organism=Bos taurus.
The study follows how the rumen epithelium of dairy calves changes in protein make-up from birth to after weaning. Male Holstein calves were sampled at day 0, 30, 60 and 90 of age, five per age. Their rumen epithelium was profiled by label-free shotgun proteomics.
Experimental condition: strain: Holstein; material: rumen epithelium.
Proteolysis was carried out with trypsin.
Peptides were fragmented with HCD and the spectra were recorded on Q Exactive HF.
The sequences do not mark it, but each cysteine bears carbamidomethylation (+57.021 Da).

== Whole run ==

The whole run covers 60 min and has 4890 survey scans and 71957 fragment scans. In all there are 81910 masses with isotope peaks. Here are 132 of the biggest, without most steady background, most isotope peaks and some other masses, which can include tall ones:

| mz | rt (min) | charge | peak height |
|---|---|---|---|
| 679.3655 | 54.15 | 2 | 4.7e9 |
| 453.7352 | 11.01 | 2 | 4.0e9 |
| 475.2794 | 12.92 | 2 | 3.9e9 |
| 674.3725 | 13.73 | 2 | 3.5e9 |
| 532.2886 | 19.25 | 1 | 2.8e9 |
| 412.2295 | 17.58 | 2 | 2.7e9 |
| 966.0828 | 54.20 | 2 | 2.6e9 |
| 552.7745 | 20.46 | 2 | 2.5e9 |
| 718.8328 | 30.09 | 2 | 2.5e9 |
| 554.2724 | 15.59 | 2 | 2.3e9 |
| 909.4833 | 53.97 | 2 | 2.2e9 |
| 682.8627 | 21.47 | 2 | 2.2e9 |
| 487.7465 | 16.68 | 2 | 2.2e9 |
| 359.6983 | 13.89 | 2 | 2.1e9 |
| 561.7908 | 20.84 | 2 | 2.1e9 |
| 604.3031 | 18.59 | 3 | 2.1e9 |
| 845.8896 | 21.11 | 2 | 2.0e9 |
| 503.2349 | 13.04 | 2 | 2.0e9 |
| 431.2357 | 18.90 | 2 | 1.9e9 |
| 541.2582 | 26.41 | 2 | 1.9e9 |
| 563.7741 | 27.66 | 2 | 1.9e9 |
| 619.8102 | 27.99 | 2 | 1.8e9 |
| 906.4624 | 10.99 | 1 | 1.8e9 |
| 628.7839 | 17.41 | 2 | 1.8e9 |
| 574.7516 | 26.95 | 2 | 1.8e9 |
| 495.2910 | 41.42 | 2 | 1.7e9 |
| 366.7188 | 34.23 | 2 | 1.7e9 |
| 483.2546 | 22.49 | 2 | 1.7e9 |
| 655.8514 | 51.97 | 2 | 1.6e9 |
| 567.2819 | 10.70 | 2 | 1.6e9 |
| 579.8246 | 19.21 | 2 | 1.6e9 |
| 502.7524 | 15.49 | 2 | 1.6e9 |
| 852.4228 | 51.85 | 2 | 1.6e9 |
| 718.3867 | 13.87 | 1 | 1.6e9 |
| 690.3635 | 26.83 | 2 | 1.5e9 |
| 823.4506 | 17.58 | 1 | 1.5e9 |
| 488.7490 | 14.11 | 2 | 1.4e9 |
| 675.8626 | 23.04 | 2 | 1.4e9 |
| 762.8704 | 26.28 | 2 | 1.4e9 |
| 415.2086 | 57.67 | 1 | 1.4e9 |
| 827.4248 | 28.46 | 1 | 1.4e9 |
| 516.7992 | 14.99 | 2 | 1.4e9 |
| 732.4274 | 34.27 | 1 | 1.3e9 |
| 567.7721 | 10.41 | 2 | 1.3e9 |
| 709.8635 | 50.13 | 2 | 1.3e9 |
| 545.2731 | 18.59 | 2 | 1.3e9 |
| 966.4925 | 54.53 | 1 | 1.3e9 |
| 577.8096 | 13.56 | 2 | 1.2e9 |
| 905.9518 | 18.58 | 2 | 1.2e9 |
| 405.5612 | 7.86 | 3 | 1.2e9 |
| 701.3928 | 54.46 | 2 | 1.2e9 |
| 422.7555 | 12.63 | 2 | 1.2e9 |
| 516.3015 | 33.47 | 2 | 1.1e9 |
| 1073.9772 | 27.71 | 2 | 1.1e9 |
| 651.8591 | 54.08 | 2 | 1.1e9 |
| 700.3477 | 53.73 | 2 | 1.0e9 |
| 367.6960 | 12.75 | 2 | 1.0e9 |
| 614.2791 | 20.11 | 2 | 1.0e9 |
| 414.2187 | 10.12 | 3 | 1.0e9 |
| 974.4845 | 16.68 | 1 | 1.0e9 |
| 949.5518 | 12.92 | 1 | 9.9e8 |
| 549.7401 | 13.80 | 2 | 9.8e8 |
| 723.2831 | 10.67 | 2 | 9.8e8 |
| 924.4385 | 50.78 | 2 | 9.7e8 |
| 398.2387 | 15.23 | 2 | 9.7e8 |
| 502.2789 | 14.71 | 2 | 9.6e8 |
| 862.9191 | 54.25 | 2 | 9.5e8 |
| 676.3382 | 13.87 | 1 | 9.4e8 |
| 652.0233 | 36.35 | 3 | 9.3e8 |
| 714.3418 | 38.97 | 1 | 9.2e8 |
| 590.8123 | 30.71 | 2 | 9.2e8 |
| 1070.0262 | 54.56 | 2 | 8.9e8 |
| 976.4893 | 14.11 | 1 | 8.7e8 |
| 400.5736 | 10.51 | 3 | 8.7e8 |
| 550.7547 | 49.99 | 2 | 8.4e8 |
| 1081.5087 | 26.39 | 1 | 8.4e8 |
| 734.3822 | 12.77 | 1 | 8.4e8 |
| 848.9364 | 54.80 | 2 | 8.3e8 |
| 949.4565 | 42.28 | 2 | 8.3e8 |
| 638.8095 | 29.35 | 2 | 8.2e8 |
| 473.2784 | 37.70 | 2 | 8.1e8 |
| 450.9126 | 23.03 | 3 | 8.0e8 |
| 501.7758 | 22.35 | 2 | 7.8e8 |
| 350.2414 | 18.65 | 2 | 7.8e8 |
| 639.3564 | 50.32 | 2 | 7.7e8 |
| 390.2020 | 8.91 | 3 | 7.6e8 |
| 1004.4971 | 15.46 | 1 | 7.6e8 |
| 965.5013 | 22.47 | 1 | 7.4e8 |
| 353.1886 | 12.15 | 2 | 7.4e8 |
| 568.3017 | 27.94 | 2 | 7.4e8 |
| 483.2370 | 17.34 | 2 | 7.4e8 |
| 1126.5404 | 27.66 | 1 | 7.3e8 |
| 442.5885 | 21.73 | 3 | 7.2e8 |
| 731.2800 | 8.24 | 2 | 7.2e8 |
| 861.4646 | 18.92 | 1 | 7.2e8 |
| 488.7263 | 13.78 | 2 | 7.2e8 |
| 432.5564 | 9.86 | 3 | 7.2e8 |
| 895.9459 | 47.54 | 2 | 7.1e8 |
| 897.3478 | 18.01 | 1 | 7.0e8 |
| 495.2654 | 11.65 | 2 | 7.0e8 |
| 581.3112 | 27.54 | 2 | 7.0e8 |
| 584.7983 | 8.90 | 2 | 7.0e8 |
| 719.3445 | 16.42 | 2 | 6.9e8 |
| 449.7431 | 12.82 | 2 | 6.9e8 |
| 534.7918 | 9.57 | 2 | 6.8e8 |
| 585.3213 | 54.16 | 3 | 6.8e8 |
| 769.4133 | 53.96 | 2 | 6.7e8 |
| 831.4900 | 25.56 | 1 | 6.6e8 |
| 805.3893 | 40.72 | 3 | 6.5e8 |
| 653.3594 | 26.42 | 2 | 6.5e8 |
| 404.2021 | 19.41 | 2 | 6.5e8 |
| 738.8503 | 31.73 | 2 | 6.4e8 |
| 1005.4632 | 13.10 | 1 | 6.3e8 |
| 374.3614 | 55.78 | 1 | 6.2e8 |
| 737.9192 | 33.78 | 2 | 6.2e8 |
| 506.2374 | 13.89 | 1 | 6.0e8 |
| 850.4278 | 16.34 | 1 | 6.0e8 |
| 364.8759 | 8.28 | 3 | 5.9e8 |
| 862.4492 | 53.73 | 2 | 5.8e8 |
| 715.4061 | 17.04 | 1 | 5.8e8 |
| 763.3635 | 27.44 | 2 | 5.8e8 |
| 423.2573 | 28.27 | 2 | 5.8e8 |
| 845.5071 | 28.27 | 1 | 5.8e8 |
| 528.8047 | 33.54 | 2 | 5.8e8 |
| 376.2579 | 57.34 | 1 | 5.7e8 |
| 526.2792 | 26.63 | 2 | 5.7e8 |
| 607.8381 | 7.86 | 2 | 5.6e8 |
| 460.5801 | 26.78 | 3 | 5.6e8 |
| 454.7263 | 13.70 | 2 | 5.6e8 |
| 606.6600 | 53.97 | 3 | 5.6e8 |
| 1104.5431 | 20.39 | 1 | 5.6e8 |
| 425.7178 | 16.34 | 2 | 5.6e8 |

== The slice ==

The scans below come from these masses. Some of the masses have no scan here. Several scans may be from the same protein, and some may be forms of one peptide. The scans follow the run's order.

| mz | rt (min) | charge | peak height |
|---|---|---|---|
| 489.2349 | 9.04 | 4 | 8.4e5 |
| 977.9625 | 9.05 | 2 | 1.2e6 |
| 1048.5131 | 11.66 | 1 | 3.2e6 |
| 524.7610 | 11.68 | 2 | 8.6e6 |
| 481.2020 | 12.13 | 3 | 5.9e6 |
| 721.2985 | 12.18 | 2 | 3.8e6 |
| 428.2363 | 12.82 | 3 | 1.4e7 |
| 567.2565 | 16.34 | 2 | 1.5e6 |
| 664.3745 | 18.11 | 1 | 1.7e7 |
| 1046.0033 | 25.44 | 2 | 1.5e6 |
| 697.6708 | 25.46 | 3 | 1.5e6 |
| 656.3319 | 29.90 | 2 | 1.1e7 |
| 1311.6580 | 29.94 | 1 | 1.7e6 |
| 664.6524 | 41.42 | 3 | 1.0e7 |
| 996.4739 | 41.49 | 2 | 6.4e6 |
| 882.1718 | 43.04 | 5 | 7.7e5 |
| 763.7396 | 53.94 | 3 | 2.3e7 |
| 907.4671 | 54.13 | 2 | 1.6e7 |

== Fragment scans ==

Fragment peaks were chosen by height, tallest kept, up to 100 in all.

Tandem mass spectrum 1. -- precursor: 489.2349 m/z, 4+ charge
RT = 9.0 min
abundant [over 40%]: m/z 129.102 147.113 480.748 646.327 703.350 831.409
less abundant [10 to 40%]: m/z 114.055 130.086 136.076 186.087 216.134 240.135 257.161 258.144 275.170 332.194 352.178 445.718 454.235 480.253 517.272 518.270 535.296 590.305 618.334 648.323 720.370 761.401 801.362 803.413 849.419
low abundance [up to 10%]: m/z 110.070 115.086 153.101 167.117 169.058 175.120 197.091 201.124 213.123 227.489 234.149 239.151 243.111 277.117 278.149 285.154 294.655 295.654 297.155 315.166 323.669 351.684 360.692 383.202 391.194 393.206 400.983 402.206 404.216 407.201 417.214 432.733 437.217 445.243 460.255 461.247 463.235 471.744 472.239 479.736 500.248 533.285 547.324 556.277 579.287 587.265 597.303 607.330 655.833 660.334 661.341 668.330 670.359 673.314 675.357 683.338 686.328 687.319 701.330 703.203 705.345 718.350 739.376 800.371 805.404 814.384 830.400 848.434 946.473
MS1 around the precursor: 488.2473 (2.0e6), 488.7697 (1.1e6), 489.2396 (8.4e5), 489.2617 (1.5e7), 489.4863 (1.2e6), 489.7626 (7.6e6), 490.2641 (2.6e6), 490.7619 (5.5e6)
Likeliest peptide: ASTHTVAASGGGGVNMGSHQK
P(correct): 0.90
Annotated peaks: 147.113 y1 | 275.170 y2 | 556.277 y5 | 687.319 y6 | 801.362 y7 | 597.303 b6 | 668.330 b7 | 739.376 b8 | 129.102 y1-H2O | 130.086 y1-NH3 | 257.161 y2-H2O | 258.144 y2-NH3 | 579.287 b6-H2O | 110.070 immonium H

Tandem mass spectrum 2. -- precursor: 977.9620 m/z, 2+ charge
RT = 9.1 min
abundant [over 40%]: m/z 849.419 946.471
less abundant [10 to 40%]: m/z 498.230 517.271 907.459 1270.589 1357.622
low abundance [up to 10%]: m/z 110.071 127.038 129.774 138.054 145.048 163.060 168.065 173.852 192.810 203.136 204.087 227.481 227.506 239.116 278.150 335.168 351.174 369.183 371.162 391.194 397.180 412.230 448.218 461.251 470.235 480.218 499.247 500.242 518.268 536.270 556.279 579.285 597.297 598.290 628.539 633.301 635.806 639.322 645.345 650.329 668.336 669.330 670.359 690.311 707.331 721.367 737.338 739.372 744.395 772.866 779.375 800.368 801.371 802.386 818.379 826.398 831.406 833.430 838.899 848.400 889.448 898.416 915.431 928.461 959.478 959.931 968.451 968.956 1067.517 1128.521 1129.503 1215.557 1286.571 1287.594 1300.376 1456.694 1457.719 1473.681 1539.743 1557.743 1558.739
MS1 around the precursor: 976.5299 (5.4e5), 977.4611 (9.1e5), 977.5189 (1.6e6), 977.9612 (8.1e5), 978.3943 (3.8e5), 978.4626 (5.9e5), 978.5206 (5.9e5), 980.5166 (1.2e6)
Likeliest peptide: ASTHTVAASGGGGVNMGSHQK isolated at M+1
P(correct): 0.99
Annotated peaks: 412.230 y3 | 556.279 y5 | 801.371 y7 | 1128.521 y12 | 1215.557 y13 | 1286.571 y14 | 1357.622 y15 | 1456.694 y16 | 1557.743 y17 | 779.375 y17^2 | 898.416 y19^2 | 397.180 b4 | 498.230 b5 | 597.297 b6 | 668.336 b7 | 739.372 b8 | 826.398 b9 | 499.247 b12^2 | 1539.743 y17-H2O | 838.899 y18-H2O^2 | 480.218 b5-H2O | 579.285 b6-H2O | 650.329 b7-H2O | 721.367 b8-H2O | 470.235 a5 | 968.451 parent-H2O^2 | 968.956 parent-NH3^2 | 110.071 immonium H | 1558.739 y17 isotope

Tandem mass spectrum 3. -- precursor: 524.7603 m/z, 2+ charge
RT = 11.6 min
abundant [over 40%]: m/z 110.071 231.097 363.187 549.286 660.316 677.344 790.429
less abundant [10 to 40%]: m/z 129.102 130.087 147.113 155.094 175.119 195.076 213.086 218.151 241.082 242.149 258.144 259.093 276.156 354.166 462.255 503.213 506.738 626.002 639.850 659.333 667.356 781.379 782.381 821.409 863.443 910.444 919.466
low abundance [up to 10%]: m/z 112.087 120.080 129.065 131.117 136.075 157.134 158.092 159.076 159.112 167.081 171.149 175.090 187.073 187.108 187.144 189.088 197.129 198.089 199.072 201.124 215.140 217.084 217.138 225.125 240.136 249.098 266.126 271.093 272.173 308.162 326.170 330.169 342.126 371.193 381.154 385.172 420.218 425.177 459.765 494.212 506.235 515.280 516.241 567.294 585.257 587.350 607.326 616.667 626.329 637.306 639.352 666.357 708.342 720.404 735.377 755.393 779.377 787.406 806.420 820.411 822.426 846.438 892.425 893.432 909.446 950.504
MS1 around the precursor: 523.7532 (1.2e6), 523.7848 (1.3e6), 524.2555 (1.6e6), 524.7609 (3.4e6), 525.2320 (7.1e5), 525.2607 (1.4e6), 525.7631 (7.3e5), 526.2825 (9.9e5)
Likeliest peptide: EELQSVSEK
P(correct): 0.99
Annotated peaks: 147.113 y1 | 276.156 y2 | 363.187 y3 | 462.255 y4 | 549.286 y5 | 677.344 y6 | 790.429 y7 | 919.466 y8 | 259.093 b2 | 129.102 y1-H2O | 130.087 y1-NH3 | 258.144 y2-H2O | 659.333 y6-H2O | 660.316 y6-NH3 | 330.169 y6-H2O^2 | 241.082 b2-H2O | 354.166 b3-H2O | 231.097 a2 | 516.241 parent-NH3^2 | 159.112 int. SV-CO | 187.108 int. SV | 189.088 int. SE-CO | 199.072 int. SE-H2O | 217.084 int. SE | 242.149 int. LQ | 371.193 int. ELQ
Probable co-eluting peptide: HQDVFSSAR/2 at m/z 523.76, with 175.119 y1 | 266.126 b2 | 381.154 b3 | 420.218 y4 | 666.357 y6 | 781.379 y7 | 909.446 y8

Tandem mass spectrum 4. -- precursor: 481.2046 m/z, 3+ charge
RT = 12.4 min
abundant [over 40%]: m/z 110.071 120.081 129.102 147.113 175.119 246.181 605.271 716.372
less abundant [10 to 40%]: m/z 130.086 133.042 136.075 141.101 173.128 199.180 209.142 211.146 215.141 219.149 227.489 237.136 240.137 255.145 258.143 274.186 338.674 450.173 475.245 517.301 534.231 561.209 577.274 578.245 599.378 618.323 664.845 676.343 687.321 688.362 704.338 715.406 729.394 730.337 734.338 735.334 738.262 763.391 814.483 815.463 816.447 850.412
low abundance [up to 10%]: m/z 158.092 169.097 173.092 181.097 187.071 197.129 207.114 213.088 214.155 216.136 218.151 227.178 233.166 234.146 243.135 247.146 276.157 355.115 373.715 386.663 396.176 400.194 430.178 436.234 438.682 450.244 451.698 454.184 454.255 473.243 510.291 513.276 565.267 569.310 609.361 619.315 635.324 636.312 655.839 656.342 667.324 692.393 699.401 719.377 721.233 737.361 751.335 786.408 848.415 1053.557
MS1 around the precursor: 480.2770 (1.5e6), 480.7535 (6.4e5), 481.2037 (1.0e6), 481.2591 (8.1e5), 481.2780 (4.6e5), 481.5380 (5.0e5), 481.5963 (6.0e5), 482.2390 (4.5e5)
Likeliest peptide: FDRDAVCQCDR
P(correct): 0.99
Annotated peaks: 175.119 y1 | 450.173 y3 | 578.245 y4 | 738.262 y5 | 534.231 b4 | 605.271 b5 | 704.338 b6 | 158.092 y1-NH3 | 561.209 y4-NH3 | 721.233 y5-NH3 | 687.321 b6-NH3 | 577.274 a5 | 676.343 a6 | 120.081 immonium F | 133.042 immonium C(cam)

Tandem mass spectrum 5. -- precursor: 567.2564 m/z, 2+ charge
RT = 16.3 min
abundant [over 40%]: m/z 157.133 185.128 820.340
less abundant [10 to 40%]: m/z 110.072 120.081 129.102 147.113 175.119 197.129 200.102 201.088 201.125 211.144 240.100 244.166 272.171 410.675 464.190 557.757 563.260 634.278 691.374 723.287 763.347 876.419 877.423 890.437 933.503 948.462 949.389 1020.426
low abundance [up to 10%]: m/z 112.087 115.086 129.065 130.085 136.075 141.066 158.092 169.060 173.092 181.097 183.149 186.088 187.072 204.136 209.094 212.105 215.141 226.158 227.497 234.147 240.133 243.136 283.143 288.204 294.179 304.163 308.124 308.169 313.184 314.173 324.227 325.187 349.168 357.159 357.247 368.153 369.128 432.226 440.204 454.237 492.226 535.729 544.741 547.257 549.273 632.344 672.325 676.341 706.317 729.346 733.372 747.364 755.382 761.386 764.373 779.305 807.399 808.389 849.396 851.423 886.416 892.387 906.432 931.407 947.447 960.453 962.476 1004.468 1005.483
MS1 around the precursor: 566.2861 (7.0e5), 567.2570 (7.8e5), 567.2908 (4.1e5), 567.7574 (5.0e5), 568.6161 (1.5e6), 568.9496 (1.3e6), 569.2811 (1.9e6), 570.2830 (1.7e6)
Likeliest peptide: IAEPCVCER
P(correct): 0.99
Annotated peaks: 175.119 y1 | 304.163 y2 | 464.190 y3 | 563.260 y4 | 723.287 y5 | 820.340 y6 | 410.675 y6^2 | 949.389 y7 | 1020.426 y8 | 185.128 b2 | 314.173 b3 | 158.092 y1-NH3 | 157.133 a2 | 357.159 int. PCV | 112.087 immonium R-NH3

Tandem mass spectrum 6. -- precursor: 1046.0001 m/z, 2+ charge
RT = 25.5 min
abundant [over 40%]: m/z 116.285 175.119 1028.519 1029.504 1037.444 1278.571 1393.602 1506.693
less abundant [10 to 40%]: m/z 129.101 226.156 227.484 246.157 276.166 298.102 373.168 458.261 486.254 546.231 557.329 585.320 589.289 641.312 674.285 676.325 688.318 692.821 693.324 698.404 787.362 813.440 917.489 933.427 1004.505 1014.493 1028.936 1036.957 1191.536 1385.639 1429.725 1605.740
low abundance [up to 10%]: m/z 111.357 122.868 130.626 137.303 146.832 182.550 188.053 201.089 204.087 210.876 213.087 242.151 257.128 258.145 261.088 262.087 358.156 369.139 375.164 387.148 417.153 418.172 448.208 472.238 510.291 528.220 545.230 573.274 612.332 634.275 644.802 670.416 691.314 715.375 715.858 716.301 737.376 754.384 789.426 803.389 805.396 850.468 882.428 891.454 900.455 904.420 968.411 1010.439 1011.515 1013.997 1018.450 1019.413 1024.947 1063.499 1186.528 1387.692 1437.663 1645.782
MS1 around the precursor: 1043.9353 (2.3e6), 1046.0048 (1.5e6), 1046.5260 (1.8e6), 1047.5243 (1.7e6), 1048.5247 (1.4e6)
Likeliest peptide: KEDIVLN[+0.9840]SQNCISPSETR
P(correct): 0.99
Annotated peaks: 175.119 y1 | 276.166 y2 | 589.289 y5 | 676.325 y6 | 1063.499 y9 | 1191.536 y10 | 1278.571 y11 | 1393.602 y12 | 1506.693 y13 | 1605.740 y14 | 803.389 y14^2 | 258.145 b2 | 373.168 b3 | 486.254 b4 | 585.320 b5 | 698.404 b6 | 813.440 b7 | 900.455 b8 | 1028.519 b9 | 1011.515 b9-NH3 | 458.261 a4 | 557.329 a5 | 670.416 a6

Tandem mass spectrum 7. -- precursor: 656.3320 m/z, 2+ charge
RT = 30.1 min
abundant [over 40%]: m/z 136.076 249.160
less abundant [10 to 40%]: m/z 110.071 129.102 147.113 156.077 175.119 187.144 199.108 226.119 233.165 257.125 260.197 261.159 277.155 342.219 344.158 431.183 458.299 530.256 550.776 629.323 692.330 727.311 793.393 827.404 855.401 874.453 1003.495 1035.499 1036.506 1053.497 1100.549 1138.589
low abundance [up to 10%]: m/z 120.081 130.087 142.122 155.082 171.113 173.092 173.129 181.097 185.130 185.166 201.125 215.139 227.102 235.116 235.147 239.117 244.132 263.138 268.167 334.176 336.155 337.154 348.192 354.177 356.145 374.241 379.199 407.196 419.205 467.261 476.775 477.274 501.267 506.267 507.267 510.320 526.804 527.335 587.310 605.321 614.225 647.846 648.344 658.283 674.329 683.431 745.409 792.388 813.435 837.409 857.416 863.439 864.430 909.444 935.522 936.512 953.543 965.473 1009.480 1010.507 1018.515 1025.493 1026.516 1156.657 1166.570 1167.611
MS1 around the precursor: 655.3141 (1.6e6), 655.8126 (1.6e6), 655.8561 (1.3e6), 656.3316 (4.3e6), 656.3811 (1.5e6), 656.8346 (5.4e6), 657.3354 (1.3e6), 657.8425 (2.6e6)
Likeliest peptide: YIATAYVVSSTH
P(correct): 0.99
Annotated peaks: 156.077 y1 | 257.125 y2 | 344.158 y3 | 431.183 y4 | 530.256 y5 | 629.323 y6 | 792.388 y7 | 1035.499 y10 | 277.155 b2 | 348.192 b3 | 239.117 y2-H2O | 1138.589 b11-H2O | 249.160 a2 | 334.176 int. AYV | 336.155 int. TAY | 110.071 immonium H | 136.076 immonium Y

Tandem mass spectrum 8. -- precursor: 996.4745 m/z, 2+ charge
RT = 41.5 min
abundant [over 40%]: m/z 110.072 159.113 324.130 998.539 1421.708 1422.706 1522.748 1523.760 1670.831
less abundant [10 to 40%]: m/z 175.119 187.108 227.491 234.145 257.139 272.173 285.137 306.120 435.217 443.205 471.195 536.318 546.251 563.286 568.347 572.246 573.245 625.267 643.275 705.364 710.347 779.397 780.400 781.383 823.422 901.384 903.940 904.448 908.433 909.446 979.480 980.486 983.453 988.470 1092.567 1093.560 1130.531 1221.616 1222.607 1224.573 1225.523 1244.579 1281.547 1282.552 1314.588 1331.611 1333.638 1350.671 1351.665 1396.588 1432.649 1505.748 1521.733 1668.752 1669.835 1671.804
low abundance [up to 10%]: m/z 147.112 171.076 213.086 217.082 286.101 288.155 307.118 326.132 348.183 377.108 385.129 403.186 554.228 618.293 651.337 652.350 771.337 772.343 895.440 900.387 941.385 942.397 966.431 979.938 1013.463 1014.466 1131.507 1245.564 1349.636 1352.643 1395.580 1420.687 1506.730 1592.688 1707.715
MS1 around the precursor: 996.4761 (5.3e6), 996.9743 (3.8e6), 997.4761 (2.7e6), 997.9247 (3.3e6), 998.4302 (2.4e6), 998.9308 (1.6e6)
Likeliest peptide: GEHFTAQELAEQDTFLR
P(correct): 0.99
Annotated peaks: 175.119 y1 | 536.318 y4 | 651.337 y5 | 779.397 y6 | 908.433 y7 | 979.480 y8 | 1092.567 y9 | 1221.616 y10 | 1349.636 y11 | 1420.687 y12 | 1521.733 y13 | 324.130 b3 | 471.195 b4 | 572.246 b5 | 643.275 b6 | 771.337 b7 | 900.387 b8 | 1013.463 b9 | 306.120 b3-H2O | 554.228 b5-H2O | 625.267 b6-H2O | 443.205 a4 | 110.072 immonium H | 1014.466 b9 isotope

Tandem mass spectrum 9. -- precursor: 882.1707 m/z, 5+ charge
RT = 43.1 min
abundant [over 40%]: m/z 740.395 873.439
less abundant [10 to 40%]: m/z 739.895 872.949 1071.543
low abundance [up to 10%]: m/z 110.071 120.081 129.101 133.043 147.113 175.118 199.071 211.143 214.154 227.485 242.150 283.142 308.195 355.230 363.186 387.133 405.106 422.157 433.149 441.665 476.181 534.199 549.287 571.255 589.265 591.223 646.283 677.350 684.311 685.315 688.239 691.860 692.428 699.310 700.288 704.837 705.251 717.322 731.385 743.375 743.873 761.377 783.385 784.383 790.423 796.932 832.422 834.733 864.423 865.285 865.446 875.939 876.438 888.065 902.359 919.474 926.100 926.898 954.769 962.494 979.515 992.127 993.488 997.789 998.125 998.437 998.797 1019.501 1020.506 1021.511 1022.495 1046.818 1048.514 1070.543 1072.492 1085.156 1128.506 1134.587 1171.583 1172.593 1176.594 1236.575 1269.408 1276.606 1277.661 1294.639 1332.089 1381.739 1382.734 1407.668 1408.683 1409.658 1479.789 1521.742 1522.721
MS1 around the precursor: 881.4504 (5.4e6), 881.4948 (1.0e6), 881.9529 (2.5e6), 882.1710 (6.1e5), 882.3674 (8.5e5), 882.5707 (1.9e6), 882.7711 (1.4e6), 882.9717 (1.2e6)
Relative to scan 3, the neutral mass is about 3358.31 Da heavier. The peaks in common include that scan's y1, y3, y5, y6, y7 and y8.
Likeliest peptide: CPEFGNCCEDFESLCGHEGFSHSSDAITKEELQSVSEK
P(correct): 0.99
Annotated peaks: 147.113 y1 | 363.186 y3 | 549.287 y5 | 677.350 y6 | 790.423 y7 | 919.474 y8 | 1048.514 y9 | 1176.594 y10 | 1277.661 y11 | 731.385 y13^2 | 832.422 y15^2 | 875.939 y16^2 | 834.733 y23^3 | 888.065 y24^3 | 954.769 y26^3 | 997.789 y27^3 | 1046.818 y28^3 | 1085.156 y29^3 | 387.133 b3 | 534.199 b4 | 591.223 b5 | 865.285 b7 | 1269.408 b10 | 129.101 y1-H2O | 688.239 b6-NH3 | 133.043 a1 | 110.071 immonium H | 120.081 immonium F | 876.438 y16^2 isotope | 998.125 y27^3 isotope

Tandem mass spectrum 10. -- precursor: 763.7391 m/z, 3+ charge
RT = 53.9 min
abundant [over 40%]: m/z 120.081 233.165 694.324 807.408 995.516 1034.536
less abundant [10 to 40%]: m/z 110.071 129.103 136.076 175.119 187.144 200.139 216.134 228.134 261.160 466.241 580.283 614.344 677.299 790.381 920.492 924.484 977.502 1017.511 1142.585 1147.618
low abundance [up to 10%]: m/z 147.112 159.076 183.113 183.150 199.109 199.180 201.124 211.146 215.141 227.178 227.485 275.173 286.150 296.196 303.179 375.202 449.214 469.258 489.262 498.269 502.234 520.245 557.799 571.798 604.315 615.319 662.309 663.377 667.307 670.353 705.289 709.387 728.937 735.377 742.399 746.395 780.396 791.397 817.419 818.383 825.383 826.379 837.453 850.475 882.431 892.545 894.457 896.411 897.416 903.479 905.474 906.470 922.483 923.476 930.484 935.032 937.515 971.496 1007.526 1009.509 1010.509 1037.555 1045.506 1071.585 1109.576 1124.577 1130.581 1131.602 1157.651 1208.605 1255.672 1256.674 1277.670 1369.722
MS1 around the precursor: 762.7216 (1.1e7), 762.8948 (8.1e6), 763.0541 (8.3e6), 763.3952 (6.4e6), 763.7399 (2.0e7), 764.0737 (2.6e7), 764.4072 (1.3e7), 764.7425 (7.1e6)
Likeliest peptide: LFSKPTYSAFLNLLNNYQR
P(correct): 0.99
Annotated peaks: 175.119 y1 | 303.179 y2 | 466.241 y3 | 580.283 y4 | 694.324 y5 | 807.408 y6 | 920.492 y7 | 1034.536 y8 | 1147.618 y9 | 261.160 b2 | 837.453 b7 | 924.484 b8 | 995.516 b9 | 498.269 b9^2 | 1142.585 b10 | 571.798 b10^2 | 1255.672 b11 | 1369.722 b12 | 286.150 y2-NH3 | 449.214 y3-NH3 | 677.299 y5-NH3 | 790.381 y6-NH3 | 903.479 y7-NH3 | 1017.511 y8-NH3 | 1130.581 y9-NH3 | 1277.670 y10-NH3 | 906.470 b8-H2O | 977.502 b9-H2O | 489.262 b9-H2O^2 | 1124.577 b10-H2O | 233.165 a2 | 159.076 int. SA | 199.109 int. PT | 200.139 int. LN-CO | 216.134 int. SK | 228.134 int. LN | 375.202 int. FLN | 667.307 int. PTYSAF | 120.081 immonium F | 136.076 immonium Y | 1256.674 b11 isotope

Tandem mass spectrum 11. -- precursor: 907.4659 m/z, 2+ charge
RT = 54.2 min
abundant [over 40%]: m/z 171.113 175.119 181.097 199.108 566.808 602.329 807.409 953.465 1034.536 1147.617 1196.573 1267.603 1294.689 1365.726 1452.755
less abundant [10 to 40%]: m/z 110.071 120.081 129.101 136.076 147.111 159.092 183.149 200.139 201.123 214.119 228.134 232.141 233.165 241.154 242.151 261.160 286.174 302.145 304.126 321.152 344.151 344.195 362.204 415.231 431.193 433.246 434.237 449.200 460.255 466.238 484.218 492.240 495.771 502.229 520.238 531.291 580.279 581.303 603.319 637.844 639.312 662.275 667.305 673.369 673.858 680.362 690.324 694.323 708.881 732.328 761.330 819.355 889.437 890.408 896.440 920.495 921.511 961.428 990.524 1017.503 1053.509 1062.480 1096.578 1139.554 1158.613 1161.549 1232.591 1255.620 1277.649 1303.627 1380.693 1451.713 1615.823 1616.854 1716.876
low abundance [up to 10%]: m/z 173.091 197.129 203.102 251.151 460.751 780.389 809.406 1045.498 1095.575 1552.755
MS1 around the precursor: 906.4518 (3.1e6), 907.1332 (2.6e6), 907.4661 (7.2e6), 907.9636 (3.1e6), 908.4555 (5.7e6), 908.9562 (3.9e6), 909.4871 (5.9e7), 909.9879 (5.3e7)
Compared with scan 10, the neutral mass is about 475.28 Da lighter. Recurring here: that scan's y1, y3, y4, y5, y6, y7, y8 and y9. Moved by the same mass: that scan's b8 to 449.200 (b4 here), b9 to 520.238 (b5 here), b10 to 667.305 (b6 here), b11 to 780.389 (b7 here).
Likeliest peptide: PTYSAFLNLLNNYQR
P(correct): 0.99
Annotated peaks: 175.119 y1 | 466.238 y3 | 580.279 y4 | 694.323 y5 | 807.409 y6 | 920.495 y7 | 460.751 y7^2 | 1034.536 y8 | 1147.617 y9 | 1294.689 y10 | 1365.726 y11 | 1452.755 y12 | 1615.823 y13 | 1716.876 y14 | 199.108 b2 | 449.200 b4 | 520.238 b5 | 667.305 b6 | 780.389 b7 | 1017.503 y8-NH3 | 1277.649 y10-NH3 | 181.097 b2-H2O | 431.193 b4-H2O | 502.229 b5-H2O | 171.113 a2 | 492.240 a5 | 639.312 a6 | 200.139 int. LN-CO | 228.134 int. LN | 233.165 int. FL-CO | 261.160 int. FL | 120.081 immonium F | 136.076 immonium Y

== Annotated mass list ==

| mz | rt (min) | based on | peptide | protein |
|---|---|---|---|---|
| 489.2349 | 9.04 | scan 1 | ASTHTVAASGGGGVNMGSHQK | ADD3 |
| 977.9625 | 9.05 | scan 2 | ASTHTVAASGGGGVNMGSHQK isolated at M+1 | ADD3 |
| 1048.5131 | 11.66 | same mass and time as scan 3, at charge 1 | EELQSVSEK | ENDOU |
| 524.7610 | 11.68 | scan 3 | EELQSVSEK | ENDOU |
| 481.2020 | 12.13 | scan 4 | FDRDAVCQCDR | ENDOU |
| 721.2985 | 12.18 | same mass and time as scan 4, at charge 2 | FDRDAVCQCDR | ENDOU |
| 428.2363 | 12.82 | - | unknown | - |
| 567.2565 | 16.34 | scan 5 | IAEPCVCER | MCM4 |
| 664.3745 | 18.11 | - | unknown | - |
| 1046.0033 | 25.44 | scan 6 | KEDIVLN[+0.9840]SQNCISPSETR | ENDOU |
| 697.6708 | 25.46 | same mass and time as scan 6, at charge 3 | KEDIVLN[+0.9840]SQNCISPSETR | ENDOU |
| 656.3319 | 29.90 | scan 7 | YIATAYVVSSTH | ENDOU |
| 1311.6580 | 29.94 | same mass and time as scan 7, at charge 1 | YIATAYVVSSTH | ENDOU |
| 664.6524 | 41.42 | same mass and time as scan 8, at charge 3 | GEHFTAQELAEQDTFLR | ENDOU |
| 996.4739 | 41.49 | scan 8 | GEHFTAQELAEQDTFLR | ENDOU |
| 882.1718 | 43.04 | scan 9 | CPEFGNCCEDFESLCGHEGFSHSSDAITKEELQSVSEK | ENDOU |
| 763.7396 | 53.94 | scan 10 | LFSKPTYSAFLNLLNNYQR | ENDOU |
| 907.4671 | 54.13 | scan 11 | PTYSAFLNLLNNYQR | ENDOU |

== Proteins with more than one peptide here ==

- Scans 3, 4, 6, 7, 8, 9, 10 and 11: 8 peptides of Uridylate-specific endoribonuclease (ENDOU, A6QLQ8). These scans cover residues 32-42, 112-149, 160-177, 195-213, 218-234 and 402-413 of its 413 residues.